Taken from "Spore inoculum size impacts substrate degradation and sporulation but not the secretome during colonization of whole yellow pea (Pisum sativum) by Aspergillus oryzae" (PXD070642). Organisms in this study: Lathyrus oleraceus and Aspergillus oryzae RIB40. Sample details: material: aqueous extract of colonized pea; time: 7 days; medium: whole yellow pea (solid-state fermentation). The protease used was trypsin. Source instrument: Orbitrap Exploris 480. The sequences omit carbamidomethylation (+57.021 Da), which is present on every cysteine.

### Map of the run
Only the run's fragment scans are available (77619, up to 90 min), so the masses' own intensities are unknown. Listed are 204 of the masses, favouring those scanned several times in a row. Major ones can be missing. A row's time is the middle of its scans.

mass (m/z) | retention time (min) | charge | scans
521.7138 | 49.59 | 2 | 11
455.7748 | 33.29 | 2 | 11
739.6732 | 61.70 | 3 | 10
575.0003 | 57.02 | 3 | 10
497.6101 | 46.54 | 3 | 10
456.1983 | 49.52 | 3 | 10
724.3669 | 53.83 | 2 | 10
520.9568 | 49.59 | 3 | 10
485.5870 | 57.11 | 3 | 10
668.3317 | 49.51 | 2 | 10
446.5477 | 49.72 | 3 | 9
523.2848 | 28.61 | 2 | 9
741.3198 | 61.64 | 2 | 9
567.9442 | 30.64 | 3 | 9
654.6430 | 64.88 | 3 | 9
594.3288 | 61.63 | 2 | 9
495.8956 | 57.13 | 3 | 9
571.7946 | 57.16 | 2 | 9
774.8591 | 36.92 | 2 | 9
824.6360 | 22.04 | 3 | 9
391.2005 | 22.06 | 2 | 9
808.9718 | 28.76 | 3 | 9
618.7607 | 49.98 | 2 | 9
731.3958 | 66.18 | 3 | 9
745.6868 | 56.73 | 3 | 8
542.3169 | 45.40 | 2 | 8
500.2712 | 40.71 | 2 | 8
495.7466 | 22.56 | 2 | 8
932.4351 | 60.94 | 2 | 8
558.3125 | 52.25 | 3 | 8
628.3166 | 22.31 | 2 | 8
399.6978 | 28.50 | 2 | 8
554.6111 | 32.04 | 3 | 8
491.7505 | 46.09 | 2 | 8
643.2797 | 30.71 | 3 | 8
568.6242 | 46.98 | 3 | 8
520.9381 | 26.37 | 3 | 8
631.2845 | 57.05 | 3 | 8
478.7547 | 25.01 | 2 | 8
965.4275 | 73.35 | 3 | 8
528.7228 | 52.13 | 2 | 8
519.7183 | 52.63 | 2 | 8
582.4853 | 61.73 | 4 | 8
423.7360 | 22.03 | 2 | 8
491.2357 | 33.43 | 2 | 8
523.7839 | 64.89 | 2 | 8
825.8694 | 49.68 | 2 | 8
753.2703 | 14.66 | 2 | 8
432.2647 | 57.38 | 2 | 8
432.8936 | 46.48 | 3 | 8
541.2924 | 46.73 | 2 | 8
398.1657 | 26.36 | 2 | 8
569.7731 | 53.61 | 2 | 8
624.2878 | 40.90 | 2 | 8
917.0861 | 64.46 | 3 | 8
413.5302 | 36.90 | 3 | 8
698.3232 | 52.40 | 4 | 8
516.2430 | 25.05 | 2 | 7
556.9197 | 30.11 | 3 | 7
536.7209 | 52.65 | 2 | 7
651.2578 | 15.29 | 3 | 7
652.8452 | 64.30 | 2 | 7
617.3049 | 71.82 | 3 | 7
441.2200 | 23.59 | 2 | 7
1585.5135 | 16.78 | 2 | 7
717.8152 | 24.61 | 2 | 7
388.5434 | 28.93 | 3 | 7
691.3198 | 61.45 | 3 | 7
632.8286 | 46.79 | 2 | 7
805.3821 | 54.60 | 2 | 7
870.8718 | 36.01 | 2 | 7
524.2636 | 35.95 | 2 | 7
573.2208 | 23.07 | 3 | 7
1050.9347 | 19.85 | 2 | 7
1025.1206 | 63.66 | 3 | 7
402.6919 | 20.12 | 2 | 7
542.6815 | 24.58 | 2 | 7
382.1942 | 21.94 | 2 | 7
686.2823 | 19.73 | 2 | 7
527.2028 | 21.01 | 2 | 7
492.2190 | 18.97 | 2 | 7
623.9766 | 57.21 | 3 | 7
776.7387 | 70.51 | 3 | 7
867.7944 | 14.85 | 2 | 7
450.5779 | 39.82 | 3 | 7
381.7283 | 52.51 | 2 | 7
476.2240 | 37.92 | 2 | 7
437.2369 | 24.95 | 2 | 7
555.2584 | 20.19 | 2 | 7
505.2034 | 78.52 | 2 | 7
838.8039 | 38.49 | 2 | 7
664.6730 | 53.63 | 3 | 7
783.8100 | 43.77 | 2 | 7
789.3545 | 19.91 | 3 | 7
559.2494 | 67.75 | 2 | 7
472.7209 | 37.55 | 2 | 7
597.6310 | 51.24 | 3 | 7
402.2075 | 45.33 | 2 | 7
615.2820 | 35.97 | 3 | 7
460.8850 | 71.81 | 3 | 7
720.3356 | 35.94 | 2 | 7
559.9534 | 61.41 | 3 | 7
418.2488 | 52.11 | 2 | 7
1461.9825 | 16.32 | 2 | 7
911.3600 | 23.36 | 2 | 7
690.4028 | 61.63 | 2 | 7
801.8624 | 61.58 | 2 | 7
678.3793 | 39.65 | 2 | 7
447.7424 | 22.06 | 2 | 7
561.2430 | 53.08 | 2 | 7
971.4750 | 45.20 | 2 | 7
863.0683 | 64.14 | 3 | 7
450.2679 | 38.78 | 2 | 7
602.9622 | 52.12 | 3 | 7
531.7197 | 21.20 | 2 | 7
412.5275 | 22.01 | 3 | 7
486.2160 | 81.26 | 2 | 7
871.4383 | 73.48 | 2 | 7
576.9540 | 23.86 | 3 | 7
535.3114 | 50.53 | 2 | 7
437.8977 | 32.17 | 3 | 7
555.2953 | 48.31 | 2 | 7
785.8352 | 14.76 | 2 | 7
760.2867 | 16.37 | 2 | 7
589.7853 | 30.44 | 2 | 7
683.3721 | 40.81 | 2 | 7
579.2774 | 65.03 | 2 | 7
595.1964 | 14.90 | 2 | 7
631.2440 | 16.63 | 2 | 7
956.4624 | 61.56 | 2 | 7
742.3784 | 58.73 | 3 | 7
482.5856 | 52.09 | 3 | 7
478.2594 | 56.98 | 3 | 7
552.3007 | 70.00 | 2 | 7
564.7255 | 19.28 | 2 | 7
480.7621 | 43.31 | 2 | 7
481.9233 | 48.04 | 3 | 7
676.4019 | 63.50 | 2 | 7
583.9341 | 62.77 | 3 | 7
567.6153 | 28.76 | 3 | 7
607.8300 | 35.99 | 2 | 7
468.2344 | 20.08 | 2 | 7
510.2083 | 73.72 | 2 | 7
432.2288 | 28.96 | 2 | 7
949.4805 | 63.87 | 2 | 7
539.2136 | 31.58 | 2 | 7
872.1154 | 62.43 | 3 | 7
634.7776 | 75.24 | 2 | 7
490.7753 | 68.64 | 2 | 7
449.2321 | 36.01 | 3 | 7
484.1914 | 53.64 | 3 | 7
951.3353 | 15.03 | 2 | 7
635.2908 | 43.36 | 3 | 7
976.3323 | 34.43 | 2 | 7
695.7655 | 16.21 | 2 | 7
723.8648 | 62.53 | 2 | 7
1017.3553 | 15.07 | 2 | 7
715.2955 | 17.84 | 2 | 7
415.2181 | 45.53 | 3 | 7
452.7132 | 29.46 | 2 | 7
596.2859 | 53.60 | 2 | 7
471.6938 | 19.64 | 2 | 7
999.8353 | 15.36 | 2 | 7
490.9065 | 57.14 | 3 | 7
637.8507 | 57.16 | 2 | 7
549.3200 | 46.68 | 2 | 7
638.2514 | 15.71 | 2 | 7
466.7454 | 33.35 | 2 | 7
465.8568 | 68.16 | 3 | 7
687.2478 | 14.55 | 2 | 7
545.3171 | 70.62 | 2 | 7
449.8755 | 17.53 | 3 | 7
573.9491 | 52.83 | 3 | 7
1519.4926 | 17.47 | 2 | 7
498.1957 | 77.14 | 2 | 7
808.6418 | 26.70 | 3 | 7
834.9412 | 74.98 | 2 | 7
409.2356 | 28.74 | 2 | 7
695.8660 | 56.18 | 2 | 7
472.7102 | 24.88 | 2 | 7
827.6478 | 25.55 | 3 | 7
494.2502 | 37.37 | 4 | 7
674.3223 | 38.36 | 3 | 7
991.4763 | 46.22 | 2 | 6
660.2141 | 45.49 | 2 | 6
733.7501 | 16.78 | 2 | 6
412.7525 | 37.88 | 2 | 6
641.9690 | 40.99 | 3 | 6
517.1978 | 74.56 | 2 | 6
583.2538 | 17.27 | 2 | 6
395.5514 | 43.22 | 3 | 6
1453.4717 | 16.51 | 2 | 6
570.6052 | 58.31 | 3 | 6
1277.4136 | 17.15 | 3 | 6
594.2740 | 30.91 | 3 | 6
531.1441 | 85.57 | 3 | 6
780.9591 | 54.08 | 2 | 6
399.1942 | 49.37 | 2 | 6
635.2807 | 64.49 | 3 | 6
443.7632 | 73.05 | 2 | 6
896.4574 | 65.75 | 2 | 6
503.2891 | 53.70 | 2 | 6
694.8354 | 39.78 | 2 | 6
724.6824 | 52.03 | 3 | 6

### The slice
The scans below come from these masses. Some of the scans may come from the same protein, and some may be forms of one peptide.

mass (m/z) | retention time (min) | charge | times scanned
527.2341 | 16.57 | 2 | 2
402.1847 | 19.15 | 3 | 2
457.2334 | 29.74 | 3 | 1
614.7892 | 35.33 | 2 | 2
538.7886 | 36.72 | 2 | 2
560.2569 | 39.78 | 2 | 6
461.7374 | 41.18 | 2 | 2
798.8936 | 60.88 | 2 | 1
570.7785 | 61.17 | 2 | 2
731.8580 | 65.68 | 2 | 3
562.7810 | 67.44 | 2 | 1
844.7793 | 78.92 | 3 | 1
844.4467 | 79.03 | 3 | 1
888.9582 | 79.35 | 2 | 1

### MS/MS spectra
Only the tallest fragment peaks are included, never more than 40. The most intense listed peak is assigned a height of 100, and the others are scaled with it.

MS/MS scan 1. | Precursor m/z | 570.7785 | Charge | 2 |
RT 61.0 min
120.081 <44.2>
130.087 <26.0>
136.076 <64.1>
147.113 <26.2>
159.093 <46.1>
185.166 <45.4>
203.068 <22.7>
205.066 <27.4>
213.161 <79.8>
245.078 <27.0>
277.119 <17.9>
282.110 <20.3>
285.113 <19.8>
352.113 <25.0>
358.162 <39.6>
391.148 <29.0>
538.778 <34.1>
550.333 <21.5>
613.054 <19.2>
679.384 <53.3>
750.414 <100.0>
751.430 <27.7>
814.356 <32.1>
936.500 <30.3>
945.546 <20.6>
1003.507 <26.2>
Peaks accounted for:
550.333 y4
679.384 y5
750.414 y6
936.500 y7
205.066 b2
391.148 b3
185.166 int. LV-CO
213.161 int. LV
136.076 Imm-Y
159.093 Imm-W
Top hit: M[+15.9949]GWAEYLVR [0.99]
Source protein: DNA, SC011 (AO090011000131, Q2U185)

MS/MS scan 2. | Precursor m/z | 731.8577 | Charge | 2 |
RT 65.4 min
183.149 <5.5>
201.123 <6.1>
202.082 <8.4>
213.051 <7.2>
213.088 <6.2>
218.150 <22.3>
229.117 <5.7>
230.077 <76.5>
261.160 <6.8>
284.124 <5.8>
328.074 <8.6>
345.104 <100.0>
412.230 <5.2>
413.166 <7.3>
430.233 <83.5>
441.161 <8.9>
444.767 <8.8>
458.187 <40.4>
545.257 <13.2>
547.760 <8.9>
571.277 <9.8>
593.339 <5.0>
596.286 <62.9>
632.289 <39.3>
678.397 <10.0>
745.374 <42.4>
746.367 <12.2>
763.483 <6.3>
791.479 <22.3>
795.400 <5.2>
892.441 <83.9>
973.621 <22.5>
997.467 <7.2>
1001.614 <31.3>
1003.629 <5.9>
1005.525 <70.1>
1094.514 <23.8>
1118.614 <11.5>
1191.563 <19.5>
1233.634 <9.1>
Peaks accounted for:
218.150 y2
430.233 y4
545.257 y5
632.289 y6
745.374 y7
892.441 y8
1005.525 y9
1118.614 y10
1233.634 y11
230.077 b2
345.104 b3
458.187 b4
571.277 b5
201.123 y2-NH3
213.051 b2-NH3
328.074 b3-NH3
441.161 b4-NH3
202.082 a2
213.088 int. DP
261.160 int. LF
284.124 int. PDA
Top hit: NDDILFLSDPDAK [0.99]
Source protein: Thioredoxin peroxidase (AO090120000112, Q2U6S7)
Probably co-isolated: LDRPPVIPLPPSDSDVTAFR, charge 3, m/z 731.39; its peaks: b2 229.117, y5 593.339, b6 678.397, b7 791.479, y7 795.400, b9 1001.614, y10 1094.514, y11 1191.563

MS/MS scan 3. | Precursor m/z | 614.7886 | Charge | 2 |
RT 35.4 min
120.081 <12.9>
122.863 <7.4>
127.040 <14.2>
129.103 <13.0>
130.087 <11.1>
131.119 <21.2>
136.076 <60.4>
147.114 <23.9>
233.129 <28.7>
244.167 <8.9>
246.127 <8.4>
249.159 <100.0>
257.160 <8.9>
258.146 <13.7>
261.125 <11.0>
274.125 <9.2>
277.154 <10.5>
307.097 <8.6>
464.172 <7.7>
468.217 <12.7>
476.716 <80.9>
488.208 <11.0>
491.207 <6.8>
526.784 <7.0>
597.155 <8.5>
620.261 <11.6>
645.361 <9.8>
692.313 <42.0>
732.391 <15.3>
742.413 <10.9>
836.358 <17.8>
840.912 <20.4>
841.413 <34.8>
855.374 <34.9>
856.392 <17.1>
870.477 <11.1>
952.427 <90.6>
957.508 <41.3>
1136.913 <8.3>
Peaks accounted for:
147.114 y1
692.313 y6
855.374 y7
952.427 y8
476.716 y8^2+
277.154 b2
129.103 y1-H2O
130.087 y1-NH3
249.159 a2
233.129 int. PY-CO
261.125 int. PY
620.261 int. PYTEE
136.076 Imm-Y
Top hit: YIPYTEEADK [0.85]
Source protein: Thioredoxin peroxidase (AO090120000112, Q2U6S7)

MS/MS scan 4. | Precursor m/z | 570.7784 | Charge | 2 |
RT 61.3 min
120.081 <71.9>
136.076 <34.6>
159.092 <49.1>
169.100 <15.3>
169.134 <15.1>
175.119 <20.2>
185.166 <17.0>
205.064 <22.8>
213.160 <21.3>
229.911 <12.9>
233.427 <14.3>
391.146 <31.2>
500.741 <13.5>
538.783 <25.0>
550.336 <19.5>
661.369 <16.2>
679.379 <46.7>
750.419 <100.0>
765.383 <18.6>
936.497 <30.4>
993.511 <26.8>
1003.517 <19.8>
The same precursor as scan 1 and at about the same time. Shared peaks include scan 1's b2, b3, y4, y5, y6 and y7.
Peaks accounted for:
175.119 y1
550.336 y4
679.379 y5
750.419 y6
936.497 y7
993.511 y8
205.064 b2
391.146 b3
661.369 y5-H2O
538.783 parent-CH4SO^2+
185.166 int. LV-CO
213.160 int. LV
136.076 Imm-Y
159.092 Imm-W
Top hit: M[+15.9949]GWAEYLVR [0.99]
Source protein: DNA, SC011 (AO090011000131, Q2U185)

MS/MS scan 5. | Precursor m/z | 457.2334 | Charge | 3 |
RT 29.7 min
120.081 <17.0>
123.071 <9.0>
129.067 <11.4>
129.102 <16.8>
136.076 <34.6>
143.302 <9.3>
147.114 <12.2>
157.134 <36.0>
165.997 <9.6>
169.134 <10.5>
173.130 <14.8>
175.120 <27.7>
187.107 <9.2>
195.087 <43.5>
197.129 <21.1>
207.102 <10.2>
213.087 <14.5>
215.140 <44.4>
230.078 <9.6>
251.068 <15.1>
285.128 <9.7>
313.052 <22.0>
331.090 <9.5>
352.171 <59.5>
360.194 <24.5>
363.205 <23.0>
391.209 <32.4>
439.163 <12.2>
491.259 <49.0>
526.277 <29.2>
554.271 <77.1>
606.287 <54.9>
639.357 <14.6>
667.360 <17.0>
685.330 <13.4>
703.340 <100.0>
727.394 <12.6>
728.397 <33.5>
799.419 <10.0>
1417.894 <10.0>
Peaks accounted for:
175.120 y1
363.205 y3
491.259 y4
606.287 y5
703.340 y6
352.171 y6^2+
195.087 b2
391.209 b4
554.271 b5
667.360 b6
685.330 y6-H2O
526.277 a5
169.134 int. PV-CO
197.129 int. PV
213.087 int. PD
360.194 int. PVY
136.076 Imm-Y
Top hit: GHPVYIPDQTSR [0.99]
Source protein: DNA, SC011 (AO090011000131, Q2U185)

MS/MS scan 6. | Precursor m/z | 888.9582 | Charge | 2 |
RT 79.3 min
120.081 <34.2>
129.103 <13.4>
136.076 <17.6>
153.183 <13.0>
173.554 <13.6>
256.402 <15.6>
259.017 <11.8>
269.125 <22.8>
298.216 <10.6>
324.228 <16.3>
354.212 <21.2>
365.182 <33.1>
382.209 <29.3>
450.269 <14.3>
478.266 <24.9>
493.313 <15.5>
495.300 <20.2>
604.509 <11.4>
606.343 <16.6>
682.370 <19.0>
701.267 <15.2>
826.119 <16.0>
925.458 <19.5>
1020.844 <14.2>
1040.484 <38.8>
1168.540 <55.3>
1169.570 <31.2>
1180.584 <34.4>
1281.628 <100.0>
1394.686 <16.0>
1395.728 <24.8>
Peaks accounted for:
682.370 y6
925.458 y9
1040.484 y10
1168.540 y11
1281.628 y12
269.125 b3
382.209 b4
495.300 b5
365.182 b4-NH3
478.266 b5-NH3
354.212 a4
324.228 int. PLI
120.081 Imm-F
Top hit: NGPLILQDAGDFFVGGR isolated at M+1 [0.90]
Source protein: DNA, SC011 (AO090011000131, Q2U185)

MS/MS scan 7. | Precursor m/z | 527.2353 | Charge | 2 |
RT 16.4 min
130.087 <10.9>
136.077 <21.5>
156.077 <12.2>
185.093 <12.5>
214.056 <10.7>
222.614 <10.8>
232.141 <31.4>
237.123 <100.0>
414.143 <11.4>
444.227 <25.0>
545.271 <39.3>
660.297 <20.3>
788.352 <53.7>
Peaks accounted for:
232.141 y2
444.227 y4
222.614 y4^2+
545.271 y5
660.297 y6
788.352 y7
237.123 a2
136.077 Imm-Y
Top hit: TYQDTPDGR isolated at M+1 [0.99]
Source protein: DNA, SC011 (AO090011000131, Q2U185)

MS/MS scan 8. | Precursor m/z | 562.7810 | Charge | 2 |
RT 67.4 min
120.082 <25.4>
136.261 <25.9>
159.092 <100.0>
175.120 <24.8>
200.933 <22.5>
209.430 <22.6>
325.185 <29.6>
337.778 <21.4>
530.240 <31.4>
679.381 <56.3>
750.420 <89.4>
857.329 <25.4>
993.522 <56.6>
Relative to scan 4, this peptide measures about 15.99 Da lighter. The peaks in common include that scan's y1, y5, y6 and y8.
Peaks accounted for:
175.120 y1
679.381 y5
750.420 y6
993.522 y8
159.092 Imm-W
Top hit: MGWAEYLVR [0.99]
Source protein: DNA, SC011 (AO090011000131, Q2U185)

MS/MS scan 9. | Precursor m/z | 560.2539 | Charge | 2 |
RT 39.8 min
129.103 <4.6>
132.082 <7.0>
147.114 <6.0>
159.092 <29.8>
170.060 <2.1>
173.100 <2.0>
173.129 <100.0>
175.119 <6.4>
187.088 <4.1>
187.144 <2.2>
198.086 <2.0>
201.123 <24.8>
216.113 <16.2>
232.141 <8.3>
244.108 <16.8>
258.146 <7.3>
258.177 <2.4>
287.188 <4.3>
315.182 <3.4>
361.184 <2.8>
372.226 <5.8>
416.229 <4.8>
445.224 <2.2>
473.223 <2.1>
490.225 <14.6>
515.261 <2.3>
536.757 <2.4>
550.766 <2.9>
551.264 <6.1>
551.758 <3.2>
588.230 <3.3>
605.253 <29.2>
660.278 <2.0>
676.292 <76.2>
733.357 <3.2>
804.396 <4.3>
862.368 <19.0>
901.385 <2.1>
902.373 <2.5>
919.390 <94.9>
Peaks accounted for:
175.119 y1
232.141 y2
361.184 y3
490.225 y4
605.253 y5
676.292 y6
862.368 y7
919.390 y8
201.123 b2
258.146 b3
515.261 b5
588.230 y5-NH3
901.385 y8-H2O
902.373 y8-NH3
173.129 a2
216.113 int. GW-CO
244.108 int. GW
159.092 Imm-W
Top hit: SLGWADEEGR [0.99]
Source protein: Thioredoxin peroxidase (AO090120000112, Q2U6S7)

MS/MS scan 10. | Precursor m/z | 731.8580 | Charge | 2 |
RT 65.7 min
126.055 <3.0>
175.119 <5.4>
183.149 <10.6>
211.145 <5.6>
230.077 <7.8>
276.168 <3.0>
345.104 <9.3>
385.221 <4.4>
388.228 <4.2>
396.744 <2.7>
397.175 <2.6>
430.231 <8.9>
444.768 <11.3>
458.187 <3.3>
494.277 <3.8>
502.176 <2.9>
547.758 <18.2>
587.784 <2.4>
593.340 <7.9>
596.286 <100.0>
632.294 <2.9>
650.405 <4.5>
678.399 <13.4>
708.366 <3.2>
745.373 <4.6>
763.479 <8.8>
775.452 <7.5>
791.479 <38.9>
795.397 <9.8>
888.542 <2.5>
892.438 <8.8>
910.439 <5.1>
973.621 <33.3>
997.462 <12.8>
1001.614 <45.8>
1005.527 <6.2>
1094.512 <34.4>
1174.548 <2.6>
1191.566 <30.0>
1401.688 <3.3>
The same precursor as scan 2 and at about the same time. Recurring here: that scan's b2, b3, b4, y4, y6, y7, y8 and y9.
Peaks accounted for:
430.231 y4
632.294 y6
745.373 y7
892.438 y8
1005.527 y9
230.077 b2
345.104 b3
458.187 b4
Top hit: NDDILFLSDPDAK [0.90]
Source protein: Thioredoxin peroxidase (AO090120000112, Q2U6S7)
Probably co-isolated: LDRPPVIPLPPSDSDVTAFR, charge 3, m/z 731.39; its peaks: y1 175.119, b3 385.221, y5 593.340, y6 708.366, b7 791.479, y7 795.397, y9 997.462, b9 1001.614, y10 1094.512, y11 1191.566

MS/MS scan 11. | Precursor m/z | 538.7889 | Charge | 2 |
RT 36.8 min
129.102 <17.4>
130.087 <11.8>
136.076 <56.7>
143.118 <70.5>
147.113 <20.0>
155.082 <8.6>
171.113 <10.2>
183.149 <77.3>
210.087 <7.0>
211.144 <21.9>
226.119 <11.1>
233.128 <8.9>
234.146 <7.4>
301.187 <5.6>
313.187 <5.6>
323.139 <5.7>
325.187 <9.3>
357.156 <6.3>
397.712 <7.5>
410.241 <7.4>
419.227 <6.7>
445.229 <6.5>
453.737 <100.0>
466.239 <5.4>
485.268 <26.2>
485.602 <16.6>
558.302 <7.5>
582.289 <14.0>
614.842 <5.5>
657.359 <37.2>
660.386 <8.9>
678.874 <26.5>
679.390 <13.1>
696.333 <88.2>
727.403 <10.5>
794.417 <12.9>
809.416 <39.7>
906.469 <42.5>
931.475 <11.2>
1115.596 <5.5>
Peaks accounted for:
147.113 y1
234.146 y2
419.227 y4
582.289 y5
696.333 y6
809.416 y7
906.469 y8
453.737 y8^2+
171.113 b2
129.102 y1-H2O
130.087 y1-NH3
445.229 y8-NH3^2+
143.118 a2
183.149 int. IP-CO
211.144 int. IP
325.187 int. PIN
136.076 Imm-Y
Top hit: GIPINYNASK [0.99]
Source protein: Thioredoxin peroxidase (AO090120000112, Q2U6S7)

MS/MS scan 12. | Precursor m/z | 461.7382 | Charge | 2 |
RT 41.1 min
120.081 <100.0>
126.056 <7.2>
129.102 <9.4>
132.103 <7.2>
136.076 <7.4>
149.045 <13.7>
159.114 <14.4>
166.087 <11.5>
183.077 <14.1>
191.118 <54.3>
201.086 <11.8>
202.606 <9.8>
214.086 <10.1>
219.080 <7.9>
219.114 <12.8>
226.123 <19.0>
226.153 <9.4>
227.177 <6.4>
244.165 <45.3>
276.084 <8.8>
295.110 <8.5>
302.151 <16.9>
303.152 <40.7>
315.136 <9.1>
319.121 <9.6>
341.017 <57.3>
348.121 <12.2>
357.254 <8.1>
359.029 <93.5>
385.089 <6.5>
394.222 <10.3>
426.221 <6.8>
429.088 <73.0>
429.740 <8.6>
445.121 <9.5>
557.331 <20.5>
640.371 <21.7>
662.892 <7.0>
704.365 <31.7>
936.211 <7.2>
Peaks accounted for:
244.165 y2
357.254 y3
557.331 y5
704.365 y6
426.221 y7^2+
219.114 b2
129.102 y1-H2O
640.371 y6-CH4SO
394.222 y7-CH4SO^2+
302.151 b3-CH4SO
191.118 a2
429.740 parent-CH4SO^2+
348.121 int. M[+15.9949]AE
120.081 Imm-F
Top hit: AFM[+15.9949]AELPK [0.99]
Source protein: DNA, SC011 (AO090011000131, Q2U185)

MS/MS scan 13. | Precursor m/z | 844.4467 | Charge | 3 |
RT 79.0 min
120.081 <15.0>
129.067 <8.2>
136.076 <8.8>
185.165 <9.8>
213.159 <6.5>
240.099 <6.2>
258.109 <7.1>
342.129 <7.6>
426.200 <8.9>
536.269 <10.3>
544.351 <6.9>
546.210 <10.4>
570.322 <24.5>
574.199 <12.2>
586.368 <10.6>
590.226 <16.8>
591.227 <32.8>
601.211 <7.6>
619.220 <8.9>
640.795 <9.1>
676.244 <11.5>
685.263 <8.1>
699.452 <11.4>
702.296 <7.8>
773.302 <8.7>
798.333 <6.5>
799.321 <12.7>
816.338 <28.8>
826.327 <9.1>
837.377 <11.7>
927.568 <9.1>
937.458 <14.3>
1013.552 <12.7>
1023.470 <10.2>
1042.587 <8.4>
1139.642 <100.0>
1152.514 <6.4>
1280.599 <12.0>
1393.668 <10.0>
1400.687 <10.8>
Peaks accounted for:
536.269 y4
1400.687 y12
937.458 y17^2+
213.159 b2
544.351 b5
185.165 a2
120.081 Imm-F
136.076 Imm-Y
Top hit: VILFALPGAFTPVCSANHVPEYK isolated at M+1 [0.60]
Source protein: Thioredoxin peroxidase (AO090120000112, Q2U6S7), if the peptide is right

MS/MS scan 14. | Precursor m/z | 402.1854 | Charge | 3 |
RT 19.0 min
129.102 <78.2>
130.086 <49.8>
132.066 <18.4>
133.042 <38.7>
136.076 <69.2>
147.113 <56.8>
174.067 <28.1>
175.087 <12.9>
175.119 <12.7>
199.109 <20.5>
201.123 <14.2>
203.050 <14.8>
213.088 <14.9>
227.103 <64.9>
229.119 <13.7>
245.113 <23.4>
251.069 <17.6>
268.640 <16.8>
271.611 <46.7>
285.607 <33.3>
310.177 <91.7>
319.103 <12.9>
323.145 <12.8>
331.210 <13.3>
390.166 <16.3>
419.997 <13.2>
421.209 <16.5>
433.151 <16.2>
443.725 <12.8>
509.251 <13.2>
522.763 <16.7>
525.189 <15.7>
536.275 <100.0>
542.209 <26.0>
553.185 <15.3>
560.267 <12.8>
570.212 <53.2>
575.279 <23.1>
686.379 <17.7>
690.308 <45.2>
Peaks accounted for:
147.113 y1
310.177 y2
536.275 y4
268.640 y4^2+
443.725 y7^2+
522.763 y9^2+
319.103 b3
433.151 b4
570.212 b5
285.607 b5^2+
129.102 y1-H2O
130.086 y1-NH3
421.209 y3-H2O
553.185 b5-NH3
133.042 a1
199.109 int. PE-CO
227.103 int. PE
323.145 int. ANH
390.166 int. PEY
136.076 Imm-Y
Top hit: CSANHVPEYK [0.99]
Source protein: Thioredoxin peroxidase (AO090120000112, Q2U6S7)

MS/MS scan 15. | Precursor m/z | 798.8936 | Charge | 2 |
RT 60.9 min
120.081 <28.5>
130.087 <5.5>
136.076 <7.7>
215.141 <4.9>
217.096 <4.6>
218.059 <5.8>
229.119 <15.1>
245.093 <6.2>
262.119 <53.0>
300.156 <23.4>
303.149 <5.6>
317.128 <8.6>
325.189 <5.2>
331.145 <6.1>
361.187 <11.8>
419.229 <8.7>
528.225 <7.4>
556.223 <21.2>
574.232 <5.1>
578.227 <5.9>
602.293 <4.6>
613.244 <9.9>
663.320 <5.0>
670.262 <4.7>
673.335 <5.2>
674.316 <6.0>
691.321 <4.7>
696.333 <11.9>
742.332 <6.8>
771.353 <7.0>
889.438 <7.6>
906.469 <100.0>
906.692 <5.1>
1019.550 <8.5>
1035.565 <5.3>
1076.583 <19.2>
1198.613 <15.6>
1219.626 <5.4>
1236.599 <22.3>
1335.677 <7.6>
Relative to scan 11, this peptide measures about 520.21 Da heavier. The peaks in common include scan 11's y4, y6 and y8. Moved by the same mass: that scan's b2 to 691.321 (b6 here).
Peaks accounted for:
419.229 y4
696.333 y6
906.469 y8
1019.550 y9
1076.583 y10
1236.599 y11
1335.677 y12
262.119 b2
361.187 b3
691.321 b6
130.087 y1-NH3
889.438 y8-NH3
245.093 b2-NH3
771.353 b7-NH3
218.059 int. CG
317.128 int. VCG
325.189 int. PIN
331.145 int. CGI
602.293 int. PINYN
673.335 int. PINYNA
120.081 Imm-F
136.076 Imm-Y
Top hit: FNVCGIPINYNASK [0.99]
Source protein: Thioredoxin peroxidase (AO090120000112, Q2U6S7)

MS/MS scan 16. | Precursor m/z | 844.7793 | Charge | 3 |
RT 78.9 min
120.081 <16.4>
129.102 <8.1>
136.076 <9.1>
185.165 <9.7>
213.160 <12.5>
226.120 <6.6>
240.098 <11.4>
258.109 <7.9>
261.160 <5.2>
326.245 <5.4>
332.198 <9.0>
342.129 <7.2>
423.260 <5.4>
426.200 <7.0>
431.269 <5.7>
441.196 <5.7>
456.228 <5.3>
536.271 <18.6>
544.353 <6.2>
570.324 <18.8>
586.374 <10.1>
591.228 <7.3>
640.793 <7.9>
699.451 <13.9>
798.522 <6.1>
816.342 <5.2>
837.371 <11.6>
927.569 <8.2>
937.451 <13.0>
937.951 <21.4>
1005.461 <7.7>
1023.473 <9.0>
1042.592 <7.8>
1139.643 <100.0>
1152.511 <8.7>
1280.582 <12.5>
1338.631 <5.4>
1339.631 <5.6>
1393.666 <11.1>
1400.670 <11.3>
Peaks accounted for:
536.271 y4
1400.670 y12
937.451 y17^2+
213.160 b2
326.245 b3
544.353 b5
129.102 y1-H2O
185.165 a2
226.120 int. PGA
332.198 int. LFA
120.081 Imm-F
136.076 Imm-Y
937.951 y17^2+ iso1
Top hit: VILFALPGAFTPVCSANHVPEYK isolated at M+2 [0.90]
Source protein: Thioredoxin peroxidase (AO090120000112, Q2U6S7)

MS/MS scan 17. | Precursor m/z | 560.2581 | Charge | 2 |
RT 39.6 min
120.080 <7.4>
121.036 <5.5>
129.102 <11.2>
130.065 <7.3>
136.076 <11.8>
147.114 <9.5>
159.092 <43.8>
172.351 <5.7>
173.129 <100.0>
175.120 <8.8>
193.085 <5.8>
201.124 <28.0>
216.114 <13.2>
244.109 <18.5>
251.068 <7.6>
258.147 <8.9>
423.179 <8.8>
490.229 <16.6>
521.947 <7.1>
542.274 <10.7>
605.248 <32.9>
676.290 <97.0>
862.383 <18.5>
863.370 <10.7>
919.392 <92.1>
Same precursor as scan 9 and at about the same time. Recurring here: scan 9's b2, b3, y1, y4, y5, y6, y7 and y8.
Peaks accounted for:
175.120 y1
490.229 y4
605.248 y5
676.290 y6
862.383 y7
919.392 y8
201.124 b2
258.147 b3
423.179 y7-NH3^2+
173.129 a2
216.114 int. GW-CO
244.109 int. GW
159.092 Imm-W
Top hit: SLGWADEEGR [0.99]
Source protein: Thioredoxin peroxidase (AO090120000112, Q2U6S7)

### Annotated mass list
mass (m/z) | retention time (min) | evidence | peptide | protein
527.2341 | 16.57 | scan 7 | TYQDTPDGR isolated at M+1 | DNA, SC011 (Q2U185)
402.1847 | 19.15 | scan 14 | CSANHVPEYK | Thioredoxin peroxidase (Q2U6S7)
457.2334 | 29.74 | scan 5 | GHPVYIPDQTSR | DNA, SC011 (Q2U185)
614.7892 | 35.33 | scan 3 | YIPYTEEADK | Thioredoxin peroxidase (Q2U6S7)
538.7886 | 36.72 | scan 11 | GIPINYNASK | Thioredoxin peroxidase (Q2U6S7)
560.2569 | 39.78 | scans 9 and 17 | SLGWADEEGR | Thioredoxin peroxidase (Q2U6S7)
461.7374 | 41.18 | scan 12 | AFM[+15.9949]AELPK | DNA, SC011 (Q2U185)
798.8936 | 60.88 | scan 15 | FNVCGIPINYNASK | Thioredoxin peroxidase (Q2U6S7)
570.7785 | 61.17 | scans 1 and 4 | M[+15.9949]GWAEYLVR | DNA, SC011 (Q2U185)
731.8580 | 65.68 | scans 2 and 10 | NDDILFLSDPDAK | Thioredoxin peroxidase (Q2U6S7)
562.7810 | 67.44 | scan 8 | MGWAEYLVR | DNA, SC011 (Q2U185)
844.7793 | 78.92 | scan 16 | VILFALPGAFTPVCSANHVPEYK isolated at M+2 | Thioredoxin peroxidase (Q2U6S7)
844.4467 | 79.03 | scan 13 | VILFALPGAFTPVCSANHVPEYK isolated at M+1 (uncertain) | Thioredoxin peroxidase (Q2U6S7), if the peptide is right
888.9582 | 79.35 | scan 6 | NGPLILQDAGDFFVGGR isolated at M+1 | DNA, SC011 (Q2U185)

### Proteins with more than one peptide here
- Scans 1, 4, 5, 6, 7, 8 and 12: 5 peptides of DNA, SC011 (AO090011000131, Q2U185). These scans cover residues 39-55, 112-129, 131-142 and 323-330 of its 363 residues.
- Scans 2, 3, 9, 10, 11, 14, 15, 16 and 17: 7 peptides of Thioredoxin peroxidase (AO090120000112, Q2U6S7). These scans cover residues 18-41, 48-70, 106-118 and 122-131 of its 168 residues. Scan 13 may belong here too.